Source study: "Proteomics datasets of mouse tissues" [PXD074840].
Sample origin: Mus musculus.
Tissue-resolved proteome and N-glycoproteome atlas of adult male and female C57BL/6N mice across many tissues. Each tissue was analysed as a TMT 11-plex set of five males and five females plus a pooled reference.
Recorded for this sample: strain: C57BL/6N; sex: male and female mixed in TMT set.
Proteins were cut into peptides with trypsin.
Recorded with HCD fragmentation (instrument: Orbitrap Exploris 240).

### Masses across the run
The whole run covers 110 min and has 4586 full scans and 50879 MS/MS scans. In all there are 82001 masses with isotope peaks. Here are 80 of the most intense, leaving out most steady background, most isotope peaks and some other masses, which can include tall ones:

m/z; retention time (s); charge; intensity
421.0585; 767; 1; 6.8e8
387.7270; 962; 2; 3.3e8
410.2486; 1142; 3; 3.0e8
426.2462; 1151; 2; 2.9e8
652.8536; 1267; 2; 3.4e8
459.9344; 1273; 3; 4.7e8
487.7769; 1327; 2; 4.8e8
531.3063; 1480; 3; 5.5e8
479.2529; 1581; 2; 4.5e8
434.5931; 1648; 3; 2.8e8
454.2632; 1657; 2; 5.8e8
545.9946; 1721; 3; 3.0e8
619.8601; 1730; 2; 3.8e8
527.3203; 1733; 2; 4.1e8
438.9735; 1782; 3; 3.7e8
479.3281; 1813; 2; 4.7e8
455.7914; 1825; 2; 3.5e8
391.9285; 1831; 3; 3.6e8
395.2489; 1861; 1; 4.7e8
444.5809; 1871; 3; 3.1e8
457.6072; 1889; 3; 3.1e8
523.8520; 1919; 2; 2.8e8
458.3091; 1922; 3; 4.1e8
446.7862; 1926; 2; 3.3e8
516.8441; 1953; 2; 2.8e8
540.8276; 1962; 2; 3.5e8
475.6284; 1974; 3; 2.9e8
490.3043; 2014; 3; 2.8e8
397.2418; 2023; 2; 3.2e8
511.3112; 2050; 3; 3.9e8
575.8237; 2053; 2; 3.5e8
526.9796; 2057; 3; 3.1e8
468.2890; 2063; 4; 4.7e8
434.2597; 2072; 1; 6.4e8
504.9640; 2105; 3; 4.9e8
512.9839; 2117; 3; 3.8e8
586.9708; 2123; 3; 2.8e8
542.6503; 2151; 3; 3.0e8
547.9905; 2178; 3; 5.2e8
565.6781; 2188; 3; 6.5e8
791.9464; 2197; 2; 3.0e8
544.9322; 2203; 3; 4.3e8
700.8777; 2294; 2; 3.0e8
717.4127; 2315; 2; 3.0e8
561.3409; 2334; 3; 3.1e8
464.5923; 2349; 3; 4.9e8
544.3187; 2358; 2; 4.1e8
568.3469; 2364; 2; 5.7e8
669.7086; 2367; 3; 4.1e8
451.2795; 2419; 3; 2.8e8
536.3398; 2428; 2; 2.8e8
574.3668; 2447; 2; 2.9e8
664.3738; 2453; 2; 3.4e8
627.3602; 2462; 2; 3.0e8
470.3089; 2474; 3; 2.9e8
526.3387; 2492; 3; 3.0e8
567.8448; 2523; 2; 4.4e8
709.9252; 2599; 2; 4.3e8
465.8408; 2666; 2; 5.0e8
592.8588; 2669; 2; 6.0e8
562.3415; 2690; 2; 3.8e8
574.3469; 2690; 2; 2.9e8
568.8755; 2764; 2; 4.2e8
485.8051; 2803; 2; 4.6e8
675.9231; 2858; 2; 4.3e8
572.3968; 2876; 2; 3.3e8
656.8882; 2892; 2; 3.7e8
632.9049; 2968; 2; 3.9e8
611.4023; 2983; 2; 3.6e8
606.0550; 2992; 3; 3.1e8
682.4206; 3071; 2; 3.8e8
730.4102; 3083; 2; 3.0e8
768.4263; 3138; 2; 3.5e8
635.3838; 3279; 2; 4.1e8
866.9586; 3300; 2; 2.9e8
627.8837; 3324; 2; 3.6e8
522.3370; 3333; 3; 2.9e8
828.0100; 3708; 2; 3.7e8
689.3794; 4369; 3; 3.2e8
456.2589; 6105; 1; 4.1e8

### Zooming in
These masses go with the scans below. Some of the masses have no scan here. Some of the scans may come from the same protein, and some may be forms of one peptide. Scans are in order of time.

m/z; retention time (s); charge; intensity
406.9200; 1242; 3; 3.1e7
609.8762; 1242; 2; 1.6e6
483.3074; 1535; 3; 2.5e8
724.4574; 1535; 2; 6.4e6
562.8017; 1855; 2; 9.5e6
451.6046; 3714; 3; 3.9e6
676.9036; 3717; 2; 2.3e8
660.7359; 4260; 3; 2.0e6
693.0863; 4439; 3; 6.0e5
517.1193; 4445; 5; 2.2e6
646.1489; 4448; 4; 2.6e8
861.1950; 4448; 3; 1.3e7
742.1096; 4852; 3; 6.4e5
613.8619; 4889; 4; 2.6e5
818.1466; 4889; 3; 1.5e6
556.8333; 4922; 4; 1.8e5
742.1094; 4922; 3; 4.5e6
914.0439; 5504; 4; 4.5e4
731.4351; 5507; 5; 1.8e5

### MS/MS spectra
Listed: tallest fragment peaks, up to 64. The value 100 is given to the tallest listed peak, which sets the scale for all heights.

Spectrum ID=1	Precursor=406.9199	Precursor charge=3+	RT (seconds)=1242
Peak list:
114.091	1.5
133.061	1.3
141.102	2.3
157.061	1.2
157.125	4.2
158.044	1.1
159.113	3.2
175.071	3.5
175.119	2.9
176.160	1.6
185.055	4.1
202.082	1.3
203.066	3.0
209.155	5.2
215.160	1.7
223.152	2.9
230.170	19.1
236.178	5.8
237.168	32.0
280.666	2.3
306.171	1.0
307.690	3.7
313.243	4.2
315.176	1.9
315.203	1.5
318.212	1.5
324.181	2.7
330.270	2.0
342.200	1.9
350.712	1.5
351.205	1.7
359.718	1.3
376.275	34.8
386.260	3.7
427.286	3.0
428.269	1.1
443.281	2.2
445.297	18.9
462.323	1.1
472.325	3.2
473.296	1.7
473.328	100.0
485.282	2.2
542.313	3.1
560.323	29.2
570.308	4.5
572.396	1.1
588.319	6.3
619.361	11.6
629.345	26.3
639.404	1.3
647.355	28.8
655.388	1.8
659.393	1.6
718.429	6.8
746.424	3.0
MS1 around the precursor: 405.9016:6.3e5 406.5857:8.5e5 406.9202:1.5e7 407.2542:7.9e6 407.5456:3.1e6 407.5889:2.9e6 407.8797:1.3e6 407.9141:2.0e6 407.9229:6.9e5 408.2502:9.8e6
Candidate sequences:
  SK[+229.1629]DSVPK[+229.1629] - 95%
Peak annotations: 473.328 = y2 | 376.275 = y1 | 237.168 = y2++ | 560.323 = b3 | 647.355 = b4 | 629.345 = b4-H2O | 230.170 = intact tag | 445.297 = b2 | 619.361 = a4 | 718.429 = a5 | 185.055 = int(DS-H2O) | 175.071 = int(DS-CO) | 542.313 = b3-H2O | 203.066 = int(DS) | 427.286 = b2-H2O | 746.424 = b5 | 223.152 = b2++ | 324.181 = b4++ | 280.666 = b3++ | 315.176 = b4-H2O++ | 659.393 = int(K[+229.1629]DSV) | 428.269 = b2-NH3 | 572.396 = y3

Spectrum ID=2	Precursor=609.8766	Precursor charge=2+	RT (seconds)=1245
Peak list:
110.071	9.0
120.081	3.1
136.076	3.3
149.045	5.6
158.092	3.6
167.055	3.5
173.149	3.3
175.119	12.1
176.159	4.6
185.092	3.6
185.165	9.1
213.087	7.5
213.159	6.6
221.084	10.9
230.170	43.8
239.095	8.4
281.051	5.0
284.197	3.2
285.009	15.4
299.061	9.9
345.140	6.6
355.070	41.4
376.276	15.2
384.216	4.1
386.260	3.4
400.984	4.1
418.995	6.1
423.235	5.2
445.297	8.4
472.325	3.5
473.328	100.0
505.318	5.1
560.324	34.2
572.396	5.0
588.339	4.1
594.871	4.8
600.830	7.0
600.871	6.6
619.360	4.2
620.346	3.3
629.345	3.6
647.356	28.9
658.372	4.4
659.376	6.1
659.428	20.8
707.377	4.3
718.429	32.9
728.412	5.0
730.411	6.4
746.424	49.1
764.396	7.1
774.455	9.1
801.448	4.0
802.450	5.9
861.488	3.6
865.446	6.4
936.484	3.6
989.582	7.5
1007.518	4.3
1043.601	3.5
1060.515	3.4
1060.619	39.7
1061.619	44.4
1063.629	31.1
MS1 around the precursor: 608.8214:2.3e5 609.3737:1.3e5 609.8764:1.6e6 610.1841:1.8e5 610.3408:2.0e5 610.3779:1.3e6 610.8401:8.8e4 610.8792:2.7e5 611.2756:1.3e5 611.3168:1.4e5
The same neutral mass as scan 1, in a different charge state and at about the same time. Recurring here: that scan's b2, b3, b4, b5, y1, y2 and y3.
Candidate sequences:
  SK[+229.1629]DSVPK[+229.1629] - 98%
Peak annotations: 473.328 = y2 | 746.424 = b5 | 230.170 = intact tag | 560.324 = b3 | 718.429 = a5 | 647.356 = b4 | 659.428 = y4 | 376.276 = y1 | 774.455 = y5 | 445.297 = b2 | 600.871 = precursor-H2O++ | 728.412 = b5-H2O | 572.396 = y3 | 619.360 = a4 | 629.345 = b4-H2O

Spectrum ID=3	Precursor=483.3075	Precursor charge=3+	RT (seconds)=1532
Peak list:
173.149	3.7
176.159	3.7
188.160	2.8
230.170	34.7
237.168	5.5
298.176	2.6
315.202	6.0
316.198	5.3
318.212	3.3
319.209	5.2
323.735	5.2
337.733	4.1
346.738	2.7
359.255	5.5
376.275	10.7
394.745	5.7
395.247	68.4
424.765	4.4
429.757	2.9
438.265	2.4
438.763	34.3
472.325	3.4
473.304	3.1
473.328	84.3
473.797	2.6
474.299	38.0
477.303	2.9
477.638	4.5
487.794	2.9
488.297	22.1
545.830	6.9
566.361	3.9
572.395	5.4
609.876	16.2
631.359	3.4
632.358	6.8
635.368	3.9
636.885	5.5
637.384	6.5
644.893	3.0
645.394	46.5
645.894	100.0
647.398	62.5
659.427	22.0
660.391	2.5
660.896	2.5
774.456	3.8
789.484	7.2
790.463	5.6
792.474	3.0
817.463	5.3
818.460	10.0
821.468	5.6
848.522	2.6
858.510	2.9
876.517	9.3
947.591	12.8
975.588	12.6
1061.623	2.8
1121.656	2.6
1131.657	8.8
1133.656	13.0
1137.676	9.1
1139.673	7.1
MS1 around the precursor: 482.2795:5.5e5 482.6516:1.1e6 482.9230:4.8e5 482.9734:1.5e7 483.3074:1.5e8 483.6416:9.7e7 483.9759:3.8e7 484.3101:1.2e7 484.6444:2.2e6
Relative to scan 2, the neutral mass is about 229.16 Da heavier. Recurring here: that scan's y1, y2, y3, y4 and y5. Shifted by that mass: that scan's b3 to 789.484, b4 to 876.517, b5 to 975.588.
Candidate sequences:
  [+229.1629]-SK[+229.1629]DSVPK[+229.1629] - 99%
Peak annotations: 473.328 = y2 | 395.247 = b3++ | 230.170 = intact tag | 438.763 = b4++ | 488.297 = b5++ | 659.427 = y4 | 947.591 = a5 | 975.588 = b5 | 376.275 = y1 | 876.517 = b4 | 789.484 = b3 | 237.168 = y2++ | 572.395 = y3 | 477.638 = precursor-H2O+++ isotope | 337.733 = b2++ | 566.361 = y6++ | 774.456 = y5 | 477.303 = precursor-H2O+++ | 429.757 = b4-H2O++ | 858.510 = b4-H2O | 848.522 = a4

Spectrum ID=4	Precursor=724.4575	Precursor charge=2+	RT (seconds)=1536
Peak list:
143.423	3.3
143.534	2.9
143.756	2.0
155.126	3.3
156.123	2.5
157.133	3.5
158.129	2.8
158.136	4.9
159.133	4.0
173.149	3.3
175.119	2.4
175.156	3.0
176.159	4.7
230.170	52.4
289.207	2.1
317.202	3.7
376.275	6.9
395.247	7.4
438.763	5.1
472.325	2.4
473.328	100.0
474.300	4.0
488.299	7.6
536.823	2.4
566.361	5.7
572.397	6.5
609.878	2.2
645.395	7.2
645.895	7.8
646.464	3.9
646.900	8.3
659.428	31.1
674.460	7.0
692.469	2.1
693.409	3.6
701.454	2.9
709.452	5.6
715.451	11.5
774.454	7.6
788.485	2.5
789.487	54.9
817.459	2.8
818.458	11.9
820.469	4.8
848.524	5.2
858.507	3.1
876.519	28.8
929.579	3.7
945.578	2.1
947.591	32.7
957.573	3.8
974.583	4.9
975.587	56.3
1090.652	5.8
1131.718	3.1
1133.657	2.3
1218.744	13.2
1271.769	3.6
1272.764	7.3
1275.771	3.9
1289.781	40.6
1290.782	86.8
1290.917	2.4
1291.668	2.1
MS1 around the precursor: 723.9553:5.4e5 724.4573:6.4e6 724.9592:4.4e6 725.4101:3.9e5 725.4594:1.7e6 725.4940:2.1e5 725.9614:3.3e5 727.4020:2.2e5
Same neutral mass as scan 3, at another charge and at about the same time. Recurring here: scan 3's b5, b5++, y1, y2, y3, y4, y5 and y6++.
Candidate sequences:
  [+229.1629]-SK[+229.1629]DSVPK[+229.1629] - 99%
Peak annotations: 473.328 = y2 | 975.587 = b5 | 789.487 = b3 | 230.170 = intact tag | 947.591 = a5 | 659.428 = y4 | 876.519 = b4 | 715.451 = precursor-H2O++ | 488.299 = b5++ | 774.454 = y5 | 674.460 = b2 | 376.275 = y1 | 572.397 = y3 | 566.361 = y6++ | 848.524 = a4 | 438.763 = b4++ | 646.464 = a2 | 957.573 = b5-H2O | 317.202 = b1 | 858.507 = b4-H2O | 1131.718 = y6 | 536.823 = b6++ | 289.207 = a1

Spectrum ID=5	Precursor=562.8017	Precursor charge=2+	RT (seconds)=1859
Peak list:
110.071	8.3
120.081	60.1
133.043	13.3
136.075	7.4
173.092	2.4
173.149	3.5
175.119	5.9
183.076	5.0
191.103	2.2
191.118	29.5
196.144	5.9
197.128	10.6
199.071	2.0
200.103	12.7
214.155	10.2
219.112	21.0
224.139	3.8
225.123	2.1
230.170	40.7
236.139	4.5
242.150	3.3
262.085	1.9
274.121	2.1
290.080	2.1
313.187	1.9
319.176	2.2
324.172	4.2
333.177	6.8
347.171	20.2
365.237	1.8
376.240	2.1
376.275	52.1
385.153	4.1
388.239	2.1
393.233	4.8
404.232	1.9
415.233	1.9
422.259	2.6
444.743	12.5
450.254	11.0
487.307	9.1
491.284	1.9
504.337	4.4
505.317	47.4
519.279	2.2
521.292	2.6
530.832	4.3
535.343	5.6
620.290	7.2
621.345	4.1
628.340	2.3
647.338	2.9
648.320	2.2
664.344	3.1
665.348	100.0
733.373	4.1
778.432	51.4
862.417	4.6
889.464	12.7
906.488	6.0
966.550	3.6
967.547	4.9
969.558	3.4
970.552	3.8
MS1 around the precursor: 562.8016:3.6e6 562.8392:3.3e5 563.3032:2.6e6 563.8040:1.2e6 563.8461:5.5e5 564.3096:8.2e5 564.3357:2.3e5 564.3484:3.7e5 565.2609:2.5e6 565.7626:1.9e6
Candidate sequences:
  FAQLC[+57.0215]EK[+229.1629] - 98%
Peak annotations: 665.348 = y3 | 120.081 = imm(F) | 376.275 = y1 | 778.432 = y4 | 505.317 = y2 | 230.170 = intact tag | 191.118 = a2 | 219.112 = b2 | 347.171 = b3 | 133.043 = imm(C(cam)) | 200.103 = int(AQ) | 889.464 = y5-NH3 | 444.743 = y5-H2O++ | 214.155 = int(QL-CO) | 487.307 = y2-H2O | 620.290 = b5 | 906.488 = y5 | 242.150 = int(QL) | 647.338 = y3-H2O | 648.320 = y3-NH3 | 319.176 = a3 | 290.080 = int(C[+57.0215]E) | 274.121 = int(LC[+57.0215]) | 262.085 = int(C[+57.0215]E-CO) | 313.187 = int(AQL)

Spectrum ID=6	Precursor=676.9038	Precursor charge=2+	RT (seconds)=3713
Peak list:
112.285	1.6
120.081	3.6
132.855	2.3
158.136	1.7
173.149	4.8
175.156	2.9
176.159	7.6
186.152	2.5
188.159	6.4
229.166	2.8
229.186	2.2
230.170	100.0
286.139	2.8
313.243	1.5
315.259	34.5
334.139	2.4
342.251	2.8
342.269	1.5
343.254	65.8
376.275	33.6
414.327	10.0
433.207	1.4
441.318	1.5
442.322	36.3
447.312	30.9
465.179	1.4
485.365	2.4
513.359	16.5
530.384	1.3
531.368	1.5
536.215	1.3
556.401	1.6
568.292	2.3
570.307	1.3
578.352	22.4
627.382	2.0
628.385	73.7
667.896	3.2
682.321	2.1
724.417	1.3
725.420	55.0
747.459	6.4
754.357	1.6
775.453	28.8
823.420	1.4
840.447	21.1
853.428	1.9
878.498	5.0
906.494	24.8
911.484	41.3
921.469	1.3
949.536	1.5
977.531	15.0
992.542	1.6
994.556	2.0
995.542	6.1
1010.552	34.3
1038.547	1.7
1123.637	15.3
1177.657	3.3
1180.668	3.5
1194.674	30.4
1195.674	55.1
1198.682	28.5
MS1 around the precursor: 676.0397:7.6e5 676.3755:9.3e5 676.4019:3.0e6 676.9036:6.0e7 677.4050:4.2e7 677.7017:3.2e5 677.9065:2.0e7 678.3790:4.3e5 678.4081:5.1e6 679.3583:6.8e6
Candidate sequences:
  [+229.1629]-LVADFMAK[+229.1629] - 99%
Peak annotations: 230.170 = intact tag | 628.385 = b4 | 343.254 = b1 | 725.420 = y4 | 911.484 = y6 | 442.322 = b2 | 315.259 = a1 | 1010.552 = y7 | 376.275 = y1 | 447.312 = y2 | 775.453 = b5 | 906.494 = b6 | 578.352 = y3 | 840.447 = y5 | 513.359 = b3 | 977.531 = b7 | 414.327 = a2 | 747.459 = a5 | 878.498 = a6 | 120.081 = imm(F) | 667.896 = precursor-H2O++ | 286.139 = int(VAD) | 334.139 = int(ADF) | 485.365 = a3 | 992.542 = y7-H2O | 949.536 = a7 | 433.207 = int(VADF) | 465.179 = int(ADFM) | 823.420 = y5-NH3

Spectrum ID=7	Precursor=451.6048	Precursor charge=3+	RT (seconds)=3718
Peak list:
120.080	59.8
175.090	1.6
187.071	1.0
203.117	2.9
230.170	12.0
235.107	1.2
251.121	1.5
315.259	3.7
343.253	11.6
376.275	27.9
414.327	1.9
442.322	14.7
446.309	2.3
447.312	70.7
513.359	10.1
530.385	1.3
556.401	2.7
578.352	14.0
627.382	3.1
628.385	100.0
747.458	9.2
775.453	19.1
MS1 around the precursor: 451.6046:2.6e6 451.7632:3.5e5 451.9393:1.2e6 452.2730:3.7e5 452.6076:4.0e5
The same neutral mass as scan 6, in a different charge state and at about the same time. The peaks in common include scan 6's b1, b2, b3, b4, b5, y1, y2 and y3.
Candidate sequences:
  [+229.1629]-LVADFMAK[+229.1629] - 99%
Peak annotations: 628.385 = b4 | 447.312 = y2 | 120.080 = imm(F) | 376.275 = y1 | 775.453 = b5 | 442.322 = b2 | 578.352 = y3 | 230.170 = intact tag | 343.253 = b1 | 513.359 = b3 | 747.458 = a5 | 315.259 = a1 | 414.327 = a2 | 187.071 = int(AD)

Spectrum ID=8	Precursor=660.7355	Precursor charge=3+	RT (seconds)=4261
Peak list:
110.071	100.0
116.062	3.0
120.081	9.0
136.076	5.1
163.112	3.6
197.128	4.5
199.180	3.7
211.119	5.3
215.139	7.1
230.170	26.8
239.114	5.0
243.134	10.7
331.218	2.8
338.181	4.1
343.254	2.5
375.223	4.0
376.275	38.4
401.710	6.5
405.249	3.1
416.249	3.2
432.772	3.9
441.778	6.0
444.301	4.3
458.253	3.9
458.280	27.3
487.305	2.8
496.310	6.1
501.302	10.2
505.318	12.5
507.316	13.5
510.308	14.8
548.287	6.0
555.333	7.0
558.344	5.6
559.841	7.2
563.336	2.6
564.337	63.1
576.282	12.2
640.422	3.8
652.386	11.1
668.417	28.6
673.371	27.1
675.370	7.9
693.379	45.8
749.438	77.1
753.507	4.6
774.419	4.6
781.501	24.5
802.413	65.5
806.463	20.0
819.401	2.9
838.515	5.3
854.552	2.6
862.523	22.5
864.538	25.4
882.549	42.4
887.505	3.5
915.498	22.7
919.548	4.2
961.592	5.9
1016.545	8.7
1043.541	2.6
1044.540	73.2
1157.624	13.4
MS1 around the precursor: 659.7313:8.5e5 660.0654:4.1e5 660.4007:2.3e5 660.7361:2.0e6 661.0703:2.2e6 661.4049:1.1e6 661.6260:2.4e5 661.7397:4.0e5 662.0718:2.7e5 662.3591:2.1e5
Candidate sequences:
  [+229.1629]-LDPLITHVLPFEK[+229.1629] - 99%
Peak annotations: 110.071 = imm(H) | 749.438 = y4 | 882.549 = b6 | 376.275 = y1 | 668.417 = b4 | 458.280 = b2 | 230.170 = intact tag | 864.538 = b6-H2O | 781.501 = b5 | 862.523 = y5 | 510.308 = b7++ | 505.318 = y2 | 652.386 = y3 | 501.302 = b7-H2O++ | 120.081 = imm(F) | 559.841 = b8++ | 215.139 = int(IT) | 555.333 = b3 | 961.592 = y6 | 211.119 = int(TH-CO) | 239.114 = int(TH) | 753.507 = a5 | 197.128 = int(IT-H2O) | 338.181 = int(THV) | 375.223 = y4++ | 640.422 = a4 | 487.305 = y2-H2O | 854.552 = a6 | 343.254 = b1

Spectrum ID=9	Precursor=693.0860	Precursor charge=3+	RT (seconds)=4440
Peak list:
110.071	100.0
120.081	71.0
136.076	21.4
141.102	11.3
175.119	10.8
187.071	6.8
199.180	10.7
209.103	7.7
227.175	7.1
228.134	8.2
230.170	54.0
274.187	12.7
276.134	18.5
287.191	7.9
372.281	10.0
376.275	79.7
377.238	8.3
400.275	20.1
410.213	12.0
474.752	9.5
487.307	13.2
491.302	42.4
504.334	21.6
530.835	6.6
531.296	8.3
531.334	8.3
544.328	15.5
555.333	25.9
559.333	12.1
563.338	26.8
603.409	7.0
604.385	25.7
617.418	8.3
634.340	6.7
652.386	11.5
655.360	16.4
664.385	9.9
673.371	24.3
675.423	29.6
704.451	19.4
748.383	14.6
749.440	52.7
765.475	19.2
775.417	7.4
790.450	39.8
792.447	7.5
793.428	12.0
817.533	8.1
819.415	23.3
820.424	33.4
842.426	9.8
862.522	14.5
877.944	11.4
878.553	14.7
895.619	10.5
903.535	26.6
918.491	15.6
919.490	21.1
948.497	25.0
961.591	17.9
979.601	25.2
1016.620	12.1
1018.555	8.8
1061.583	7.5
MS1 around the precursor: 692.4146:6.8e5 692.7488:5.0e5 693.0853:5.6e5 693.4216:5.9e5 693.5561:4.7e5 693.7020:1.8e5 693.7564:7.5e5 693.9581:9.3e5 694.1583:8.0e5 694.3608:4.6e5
Compared with scan 8, this peptide measures about 97.05 Da heavier. Recurring here: scan 8's y1, y4, y5 and y6. Shifted by that mass: scan 8's b2 to 555.333 (b3 here), b3 to 652.386 (b4 here), b4 to 765.475 (b5 here), b5 to 878.553 (b6 here), b6 to 979.601 (b7 here).
Candidate sequences:
  [+229.1629]-PLDPLITHVLPFEK[+229.1629] - 99%
Peak annotations: 110.071 = imm(H) | 376.275 = y1 | 120.081 = imm(F) | 230.170 = intact tag | 749.440 = y4 | 555.333 = b3 | 979.601 = b7 | 765.475 = b5 | 961.591 = y6 | 878.553 = b6 | 862.522 = y5 | 487.307 = y2-H2O | 652.386 = b4

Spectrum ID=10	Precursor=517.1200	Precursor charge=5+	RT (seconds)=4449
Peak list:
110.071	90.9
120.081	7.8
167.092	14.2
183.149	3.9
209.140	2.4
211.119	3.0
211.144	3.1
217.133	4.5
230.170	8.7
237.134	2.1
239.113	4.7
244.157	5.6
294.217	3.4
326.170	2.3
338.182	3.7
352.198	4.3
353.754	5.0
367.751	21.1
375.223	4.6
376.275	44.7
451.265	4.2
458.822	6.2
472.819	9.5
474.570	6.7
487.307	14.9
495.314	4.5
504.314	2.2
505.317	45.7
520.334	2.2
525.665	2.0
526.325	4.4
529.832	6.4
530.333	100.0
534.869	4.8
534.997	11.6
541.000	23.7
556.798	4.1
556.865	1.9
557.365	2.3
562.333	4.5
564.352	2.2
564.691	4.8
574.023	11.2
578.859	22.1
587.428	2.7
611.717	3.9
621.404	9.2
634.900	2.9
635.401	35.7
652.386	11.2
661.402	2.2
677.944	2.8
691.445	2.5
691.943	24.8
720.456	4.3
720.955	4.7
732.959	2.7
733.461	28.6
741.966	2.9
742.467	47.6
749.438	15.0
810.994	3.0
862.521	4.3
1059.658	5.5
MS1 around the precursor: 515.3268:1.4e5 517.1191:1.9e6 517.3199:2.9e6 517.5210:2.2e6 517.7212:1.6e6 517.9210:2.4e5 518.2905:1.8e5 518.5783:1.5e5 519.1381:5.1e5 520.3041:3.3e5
Compared with scan 9, the neutral mass is about 504.33 Da heavier. Shared peaks include scan 9's y1, y4 and y5. Shifted by that mass: scan 9's b3 to 1059.658 (b5 here).
Candidate sequences:
  [+229.1629]-K[+229.1629]FPLDPLITHVLPFEK[+229.1629] - 99%
Peak annotations: 530.333 = b5++ | 110.071 = imm(H) | 742.467 = b9++ | 505.317 = y2 | 376.275 = y1 | 635.401 = b7++ | 733.461 = b9-H2O++ | 691.943 = b8++ | 541.000 = b10+++ | 578.859 = b6++ | 367.751 = b2++ | 749.438 = y4 | 487.307 = y2-H2O | 574.023 = b11+++ | 652.386 = y3 | 472.819 = b4++ | 230.170 = intact tag | 120.081 = imm(F) | 244.157 = y2-H2O++ | 1059.658 = b5 | 239.113 = int(TH) | 375.223 = y4++ | 562.333 = int(PLITH) | 352.198 = int(ITH) | 862.521 = y5 | 451.265 = int(ITHV) | 611.717 = b12+++ | 183.149 = int(PL-CO) | 338.182 = int(THV) | 294.217 = b1++ | 211.144 = int(PL) | 211.119 = int(TH-CO) | 810.994 = b10++ | 587.428 = b1 | 209.140 = int(HV-CO) | 326.170 = int(PLD) | 661.402 = int(PLITHV) | 237.134 = int(HV)

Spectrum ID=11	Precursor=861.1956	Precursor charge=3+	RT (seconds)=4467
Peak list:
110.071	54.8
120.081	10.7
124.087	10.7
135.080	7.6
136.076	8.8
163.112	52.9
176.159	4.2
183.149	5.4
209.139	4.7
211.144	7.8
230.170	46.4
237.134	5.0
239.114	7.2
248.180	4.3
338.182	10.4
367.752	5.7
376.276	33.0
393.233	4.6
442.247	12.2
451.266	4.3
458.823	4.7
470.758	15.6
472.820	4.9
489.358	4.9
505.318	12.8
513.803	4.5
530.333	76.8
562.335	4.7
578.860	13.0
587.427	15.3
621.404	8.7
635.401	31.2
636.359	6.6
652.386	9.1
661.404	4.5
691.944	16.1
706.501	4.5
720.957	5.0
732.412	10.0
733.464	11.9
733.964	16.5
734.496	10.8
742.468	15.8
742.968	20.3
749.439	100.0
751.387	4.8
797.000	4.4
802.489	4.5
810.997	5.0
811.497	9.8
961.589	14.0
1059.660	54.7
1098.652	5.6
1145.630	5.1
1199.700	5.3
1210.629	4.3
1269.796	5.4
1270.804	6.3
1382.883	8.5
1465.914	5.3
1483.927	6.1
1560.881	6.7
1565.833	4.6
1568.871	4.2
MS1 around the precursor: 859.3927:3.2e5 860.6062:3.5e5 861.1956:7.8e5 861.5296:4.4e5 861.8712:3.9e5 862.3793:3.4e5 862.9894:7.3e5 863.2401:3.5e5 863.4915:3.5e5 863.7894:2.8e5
Same neutral mass as scan 10, at another charge and at about the same time. The peaks in common include that scan's b7++, b8++, b9++, b10++, y1, y2, y3 and y4.
Candidate sequences:
  [+229.1629]-K[+229.1629]FPLDPLITHVLPFEK[+229.1629] - 99%
Peak annotations: 749.439 = y4 | 530.333 = b5++ | 110.071 = imm(H) | 1059.660 = b5 | 230.170 = intact tag | 376.276 = y1 | 635.401 = b7++ | 742.968 = b9++ isotope | 733.964 = b9-H2O++ isotope | 691.944 = b8++ | 742.468 = b9++ | 587.427 = b1 | 961.589 = y6 | 578.860 = b6++ | 505.318 = y2 | 733.464 = b9-H2O++ | 734.496 = b2 | 120.081 = imm(F) | 338.182 = int(THV) | 732.412 = y4-NH3 | 652.386 = y3 | 1382.883 = b8 | 211.144 = int(PL) | 239.114 = int(TH) | 1270.804 = b7 isotope | 1483.927 = b9 | 367.752 = b2++ | 1098.652 = y7 | 1269.796 = b7 | 183.149 = int(PL-CO) | 1465.914 = b9-H2O | 1199.700 = y8 | 237.134 = int(HV) | 810.997 = b10++ | 472.820 = b4++ | 209.139 = int(HV-CO) | 562.335 = int(PLITH) | 661.404 = int(PLITHV) | 802.489 = b10-NH3++ | 706.501 = a2 | 451.266 = int(ITHV)

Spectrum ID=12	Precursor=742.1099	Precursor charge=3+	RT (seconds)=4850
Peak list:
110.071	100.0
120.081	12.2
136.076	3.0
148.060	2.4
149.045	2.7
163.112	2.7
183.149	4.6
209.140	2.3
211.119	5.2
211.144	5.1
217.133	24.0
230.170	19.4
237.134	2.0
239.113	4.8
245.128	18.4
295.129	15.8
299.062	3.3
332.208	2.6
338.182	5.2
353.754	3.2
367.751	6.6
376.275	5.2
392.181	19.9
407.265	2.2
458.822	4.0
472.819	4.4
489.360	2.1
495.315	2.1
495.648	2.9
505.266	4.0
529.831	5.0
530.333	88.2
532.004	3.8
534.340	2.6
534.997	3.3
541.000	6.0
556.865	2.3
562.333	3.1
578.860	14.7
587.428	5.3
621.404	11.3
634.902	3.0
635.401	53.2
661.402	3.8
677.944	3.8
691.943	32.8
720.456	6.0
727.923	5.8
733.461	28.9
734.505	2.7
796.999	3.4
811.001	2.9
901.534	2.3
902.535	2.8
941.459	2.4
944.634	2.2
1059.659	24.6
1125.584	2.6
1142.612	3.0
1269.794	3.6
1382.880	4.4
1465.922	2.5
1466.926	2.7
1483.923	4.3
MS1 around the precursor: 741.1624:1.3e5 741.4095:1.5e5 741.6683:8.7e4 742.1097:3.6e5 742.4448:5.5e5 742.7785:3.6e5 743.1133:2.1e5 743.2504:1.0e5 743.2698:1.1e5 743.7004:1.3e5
Against scan 10, the neutral mass is about 357.26 Da lighter. The peaks in common include scan 10's b2++, b4++, b5, b5++, b6++, b7++, b8++ and b10++. Shifted by that mass: scan 10's y2 to 148.060 (y1 here), y3 to 295.129 (y2 here), y4 to 392.181 (y3 here), y5 to 505.266 (y4 here).
Candidate sequences:
  [+229.1629]-K[+229.1629]FPLDPLITHVLPFE - 99%
Peak annotations: 110.071 = imm(H) | 530.333 = b5++ | 635.401 = b7++ | 691.943 = b8++ | 733.461 = b9-H2O++ | 1059.659 = b5 | 217.133 = int(FP-CO) | 392.181 = y3 | 230.170 = intact tag | 245.128 = int(FP) | 295.129 = y2 | 578.860 = b6++ | 120.081 = imm(F) | 367.751 = b2++ | 587.428 = b1 | 338.182 = int(THV) | 211.119 = int(TH-CO) | 211.144 = int(PL) | 239.113 = int(TH) | 183.149 = int(PL-CO) | 1382.880 = b8 | 472.819 = b4++ | 1483.923 = b9 | 505.266 = y4 | 661.402 = int(PLITHV) | 1269.794 = b7 | 562.333 = int(PLITH) | 811.001 = b10++ | 1466.926 = b9-H2O isotope | 1465.922 = b9-H2O | 148.060 = y1 | 209.140 = int(HV-CO) | 944.634 = b4 | 237.134 = int(HV)

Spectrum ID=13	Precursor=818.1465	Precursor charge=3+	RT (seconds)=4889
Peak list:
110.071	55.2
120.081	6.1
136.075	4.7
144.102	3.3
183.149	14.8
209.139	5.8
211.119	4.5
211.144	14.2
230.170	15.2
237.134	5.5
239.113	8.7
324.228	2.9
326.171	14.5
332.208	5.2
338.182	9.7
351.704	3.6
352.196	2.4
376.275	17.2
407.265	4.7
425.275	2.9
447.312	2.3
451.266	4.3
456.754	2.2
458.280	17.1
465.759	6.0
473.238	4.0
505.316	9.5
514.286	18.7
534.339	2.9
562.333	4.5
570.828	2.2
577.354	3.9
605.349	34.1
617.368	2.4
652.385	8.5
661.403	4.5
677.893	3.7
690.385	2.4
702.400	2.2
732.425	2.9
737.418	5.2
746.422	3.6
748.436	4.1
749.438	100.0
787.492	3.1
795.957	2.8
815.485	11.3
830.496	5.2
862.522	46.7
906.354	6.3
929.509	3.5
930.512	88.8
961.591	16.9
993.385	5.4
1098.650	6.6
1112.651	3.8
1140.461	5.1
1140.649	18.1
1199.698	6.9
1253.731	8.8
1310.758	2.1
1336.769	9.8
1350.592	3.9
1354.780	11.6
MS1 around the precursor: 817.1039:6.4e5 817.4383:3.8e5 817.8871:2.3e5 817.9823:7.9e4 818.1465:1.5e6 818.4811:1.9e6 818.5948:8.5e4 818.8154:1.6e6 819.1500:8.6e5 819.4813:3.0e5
Against scan 10, this peptide measures about 129.15 Da lighter. The peaks in common include that scan's y1, y2, y3, y4 and y5. Moved by the same mass, divided by the ion's charge: that scan's b1 to 458.280, b5 to 930.512, b5++ to 465.759, b6++ to 514.286, b7++ to 570.828.
Candidate sequences:
  [+229.1629]-K[+100.0160]FPLDPLITHVLPFEK[+229.1629] - 90%
Peak annotations: 749.438 = y4 | 930.512 = b5 | 110.071 = imm(H) | 862.522 = y5 | 605.349 = b2 | 514.286 = b6++ | 1140.649 = b7 | 376.275 = y1 | 458.280 = b1 | 961.591 = y6 | 230.170 = intact tag | 183.149 = int(PL-CO) | 326.171 = int(PLD) | 211.144 = int(PL) | 1354.780 = b9 | 815.485 = b4 | 1336.769 = b9-H2O | 338.182 = int(THV) | 505.316 = y2 | 1253.731 = b8 | 239.113 = int(TH) | 652.385 = y3 | 1199.698 = y8 | 1098.650 = y7 | 120.081 = imm(F) | 465.759 = b5++ | 209.139 = int(HV-CO) | 237.134 = int(HV) | 737.418 = b10-H2O++ | 562.333 = int(PLITH) | 661.403 = int(PLITHV) | 211.119 = int(TH-CO) | 451.266 = int(ITHV) | 473.238 = int(FPLD) | 577.354 = a2 | 1112.651 = a7 | 677.893 = b9++ | 746.422 = b10++ | 351.704 = b3++ | 787.492 = a4 | 425.275 = int(PLIT) | 324.228 = int(PLI) | 795.957 = b11++ | 352.196 = int(ITH) | 702.400 = b3 | 456.754 = b5-H2O++ | 570.828 = b7++

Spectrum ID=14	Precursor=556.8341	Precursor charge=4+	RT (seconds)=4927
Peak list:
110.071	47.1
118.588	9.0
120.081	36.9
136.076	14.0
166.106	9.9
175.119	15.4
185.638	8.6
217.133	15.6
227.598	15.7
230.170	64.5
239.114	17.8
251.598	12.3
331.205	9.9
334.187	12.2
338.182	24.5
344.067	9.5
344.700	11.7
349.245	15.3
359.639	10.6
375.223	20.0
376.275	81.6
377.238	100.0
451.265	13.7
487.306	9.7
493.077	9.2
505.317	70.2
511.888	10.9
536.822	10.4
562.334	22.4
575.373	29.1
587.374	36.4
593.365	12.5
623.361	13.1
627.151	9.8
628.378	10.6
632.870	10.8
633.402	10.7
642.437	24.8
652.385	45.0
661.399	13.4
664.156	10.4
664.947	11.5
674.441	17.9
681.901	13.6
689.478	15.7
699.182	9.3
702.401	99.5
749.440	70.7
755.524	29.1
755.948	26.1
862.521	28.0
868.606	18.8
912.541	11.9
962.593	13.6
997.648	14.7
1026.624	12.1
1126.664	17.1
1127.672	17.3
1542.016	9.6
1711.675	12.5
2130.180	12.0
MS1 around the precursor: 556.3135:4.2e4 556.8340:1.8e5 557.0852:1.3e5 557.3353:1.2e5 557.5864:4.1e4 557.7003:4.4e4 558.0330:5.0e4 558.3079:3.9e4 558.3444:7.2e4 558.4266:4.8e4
Relative to scan 9, this peptide measures about 147.07 Da heavier. The peaks in common include that scan's y1, y4 and y5. Moved by the same mass: that scan's b3 to 702.401 (b4 here), b5 to 912.541 (b6 here), b7 to 1126.664 (b8 here).
Candidate sequences:
  [+229.1629]-FPLDPLITHVLPFEK[+229.1629] - 99%
Peak annotations: 377.238 = b1 | 702.401 = b4 | 376.275 = y1 | 749.440 = y4 | 505.317 = y2 | 230.170 = intact tag | 110.071 = imm(H) | 652.385 = y3 | 120.081 = imm(F) | 587.374 = b3 | 862.521 = y5 | 338.182 = int(THV) | 562.334 = int(PLITH) | 375.223 = y4++ | 239.114 = int(TH) | 1127.672 = b8 isotope | 1126.664 = b8 | 349.245 = a1 | 451.265 = int(ITHV) | 681.901 = b10++ | 661.399 = int(PLITHV) | 623.361 = b9-H2O++ | 912.541 = b6 | 487.306 = y2-H2O

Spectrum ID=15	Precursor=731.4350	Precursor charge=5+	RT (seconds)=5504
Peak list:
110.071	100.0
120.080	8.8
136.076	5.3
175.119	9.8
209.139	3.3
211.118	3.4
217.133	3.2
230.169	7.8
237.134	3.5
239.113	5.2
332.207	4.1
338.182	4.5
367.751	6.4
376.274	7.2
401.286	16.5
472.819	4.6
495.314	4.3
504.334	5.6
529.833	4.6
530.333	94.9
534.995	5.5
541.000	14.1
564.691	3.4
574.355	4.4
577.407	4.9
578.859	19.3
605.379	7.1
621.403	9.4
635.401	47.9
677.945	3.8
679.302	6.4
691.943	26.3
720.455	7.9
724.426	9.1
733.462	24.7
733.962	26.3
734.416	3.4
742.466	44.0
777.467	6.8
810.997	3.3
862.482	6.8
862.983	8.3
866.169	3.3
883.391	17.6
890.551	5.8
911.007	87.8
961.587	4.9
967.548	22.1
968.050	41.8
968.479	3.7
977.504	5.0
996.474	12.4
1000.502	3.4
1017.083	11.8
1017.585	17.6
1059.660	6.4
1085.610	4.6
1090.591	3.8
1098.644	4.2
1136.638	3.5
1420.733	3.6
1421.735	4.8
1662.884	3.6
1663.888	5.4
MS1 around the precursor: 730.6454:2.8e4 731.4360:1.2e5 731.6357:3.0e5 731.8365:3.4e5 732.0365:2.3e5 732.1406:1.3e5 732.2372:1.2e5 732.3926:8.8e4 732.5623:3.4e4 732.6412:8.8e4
Relative to scan 11, this peptide measures about 1071.57 Da heavier. Recurring here: that scan's b4++, b5, b5++, b6++, b7++, b8++, b9++ and b10++.
Candidate sequences:
  [+229.1629]-K[+229.1629]FPLDPLITHVLPFEK[+229.1629]INEAFDLLR - 99%
Peak annotations: 110.071 = imm(H) | 530.333 = b5++ | 911.007 = y13++ | 635.401 = b7++ | 742.466 = b9++ | 968.050 = y14++ isotope | 691.943 = b8++ | 733.962 = b9-H2O++ isotope | 733.462 = b9-H2O++ | 967.548 = y14++ | 578.859 = b6++ | 1017.585 = y15++ isotope | 401.286 = y3 | 541.000 = b10+++ | 1017.083 = y15++ | 175.119 = y1 | 724.426 = y10++ | 120.080 = imm(F) | 862.983 = y12++ isotope | 230.169 = intact tag | 862.482 = y12++ | 1059.660 = b5 | 367.751 = b2++ | 239.113 = int(TH) | 977.504 = y8 | 472.819 = b4++ | 1085.610 = y16++ | 338.182 = int(THV) | 1090.591 = y9 | 237.134 = int(HV) | 211.118 = int(TH-CO) | 734.416 = y6 | 810.997 = b10++ | 209.139 = int(HV-CO)

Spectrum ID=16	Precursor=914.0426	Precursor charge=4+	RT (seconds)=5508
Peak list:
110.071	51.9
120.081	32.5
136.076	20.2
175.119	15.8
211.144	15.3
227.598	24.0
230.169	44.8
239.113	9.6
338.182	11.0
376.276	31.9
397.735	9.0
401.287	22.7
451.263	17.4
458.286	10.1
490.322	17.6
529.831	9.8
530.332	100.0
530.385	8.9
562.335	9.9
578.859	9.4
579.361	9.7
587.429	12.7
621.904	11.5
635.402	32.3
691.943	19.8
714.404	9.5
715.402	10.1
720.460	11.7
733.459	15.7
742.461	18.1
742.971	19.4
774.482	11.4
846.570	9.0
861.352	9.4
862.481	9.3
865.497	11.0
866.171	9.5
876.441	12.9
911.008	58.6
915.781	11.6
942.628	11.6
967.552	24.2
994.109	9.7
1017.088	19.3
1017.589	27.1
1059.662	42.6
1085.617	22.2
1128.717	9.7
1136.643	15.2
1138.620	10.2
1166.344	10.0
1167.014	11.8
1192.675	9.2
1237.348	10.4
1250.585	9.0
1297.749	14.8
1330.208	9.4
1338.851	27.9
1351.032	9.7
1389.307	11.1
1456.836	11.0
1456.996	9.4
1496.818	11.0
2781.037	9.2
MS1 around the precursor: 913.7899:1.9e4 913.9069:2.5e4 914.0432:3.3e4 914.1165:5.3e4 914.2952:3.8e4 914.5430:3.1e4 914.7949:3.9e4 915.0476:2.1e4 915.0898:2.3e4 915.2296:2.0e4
The same neutral mass as scan 15, at another charge and at about the same time. The peaks in common include scan 15's b9++, y1, y3, y12++, y13++, y14++, y15++ and y16++.
Candidate sequences:
  [+229.1629]-K[+229.1629]FPLDPLITHVLPFEK[+229.1629]INEAFDLLR - 99%
Peak annotations: 530.332 = b5++ | 911.008 = y13++ | 110.071 = imm(H) | 230.169 = intact tag | 1059.662 = b5 | 120.081 = imm(F) | 635.402 = b7++ | 1017.589 = y15++ isotope | 967.552 = y14++ | 401.287 = y3 | 1085.617 = y16++ | 691.943 = b8++ | 1017.088 = y15++ | 742.461 = b9++ | 451.263 = int(ITHV) | 175.119 = y1 | 733.459 = b9-H2O++ | 211.144 = int(PL) | 1297.749 = y20++ | 587.429 = b1 | 865.497 = y20+++ | 338.182 = int(THV) | 562.335 = int(PLITH) | 579.361 = b6++ isotope | 239.113 = int(TH) | 578.859 = b6++ | 862.481 = y12++ | 1192.675 = y18++

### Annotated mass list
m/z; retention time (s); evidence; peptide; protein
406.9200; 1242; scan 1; SK[+229.1629]DSVPK[+229.1629]; Adh1 (or a close relative)
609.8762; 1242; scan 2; SK[+229.1629]DSVPK[+229.1629]; Adh1 (or a close relative)
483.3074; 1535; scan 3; [+229.1629]-SK[+229.1629]DSVPK[+229.1629]; Adh1 (or a close relative)
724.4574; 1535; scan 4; [+229.1629]-SK[+229.1629]DSVPK[+229.1629]; Adh1 (or a close relative)
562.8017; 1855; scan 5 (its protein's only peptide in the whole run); FAQLC[+57.0215]EK[+229.1629]; Mup1 (rests on one peptide)
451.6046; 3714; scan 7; [+229.1629]-LVADFMAK[+229.1629]; Adh1
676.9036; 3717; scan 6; [+229.1629]-LVADFMAK[+229.1629]; Adh1
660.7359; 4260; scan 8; [+229.1629]-LDPLITHVLPFEK[+229.1629]; Adh1
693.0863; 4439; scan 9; [+229.1629]-PLDPLITHVLPFEK[+229.1629]; Adh1
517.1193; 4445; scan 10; [+229.1629]-K[+229.1629]FPLDPLITHVLPFEK[+229.1629]; Adh1
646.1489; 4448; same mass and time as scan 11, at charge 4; [+229.1629]-K[+229.1629]FPLDPLITHVLPFEK[+229.1629]; Adh1
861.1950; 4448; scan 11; [+229.1629]-K[+229.1629]FPLDPLITHVLPFEK[+229.1629]; Adh1
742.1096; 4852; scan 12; [+229.1629]-K[+229.1629]FPLDPLITHVLPFE; Adh1
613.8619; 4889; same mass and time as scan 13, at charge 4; [+229.1629]-K[+100.0160]FPLDPLITHVLPFEK[+229.1629]; Adh1
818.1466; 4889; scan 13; [+229.1629]-K[+100.0160]FPLDPLITHVLPFEK[+229.1629]; Adh1
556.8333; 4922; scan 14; [+229.1629]-FPLDPLITHVLPFEK[+229.1629]; Adh1
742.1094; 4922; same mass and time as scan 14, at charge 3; [+229.1629]-FPLDPLITHVLPFEK[+229.1629]; Adh1
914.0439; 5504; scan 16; [+229.1629]-K[+229.1629]FPLDPLITHVLPFEK[+229.1629]INEAFDLLR; Adh1
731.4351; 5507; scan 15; [+229.1629]-K[+229.1629]FPLDPLITHVLPFEK[+229.1629]INEAFDLLR; Adh1

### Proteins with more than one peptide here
- Scans 1, 2, 3, 4, 6, 7, 8, 9, 10, 11, 12, 13, 14, 15 and 16: 8 peptides of Alcohol dehydrogenase 1 (Adh1, P00329). These scans cover residues 325-364 of its 375 residues. 1 of the peptides could also come from a close relative.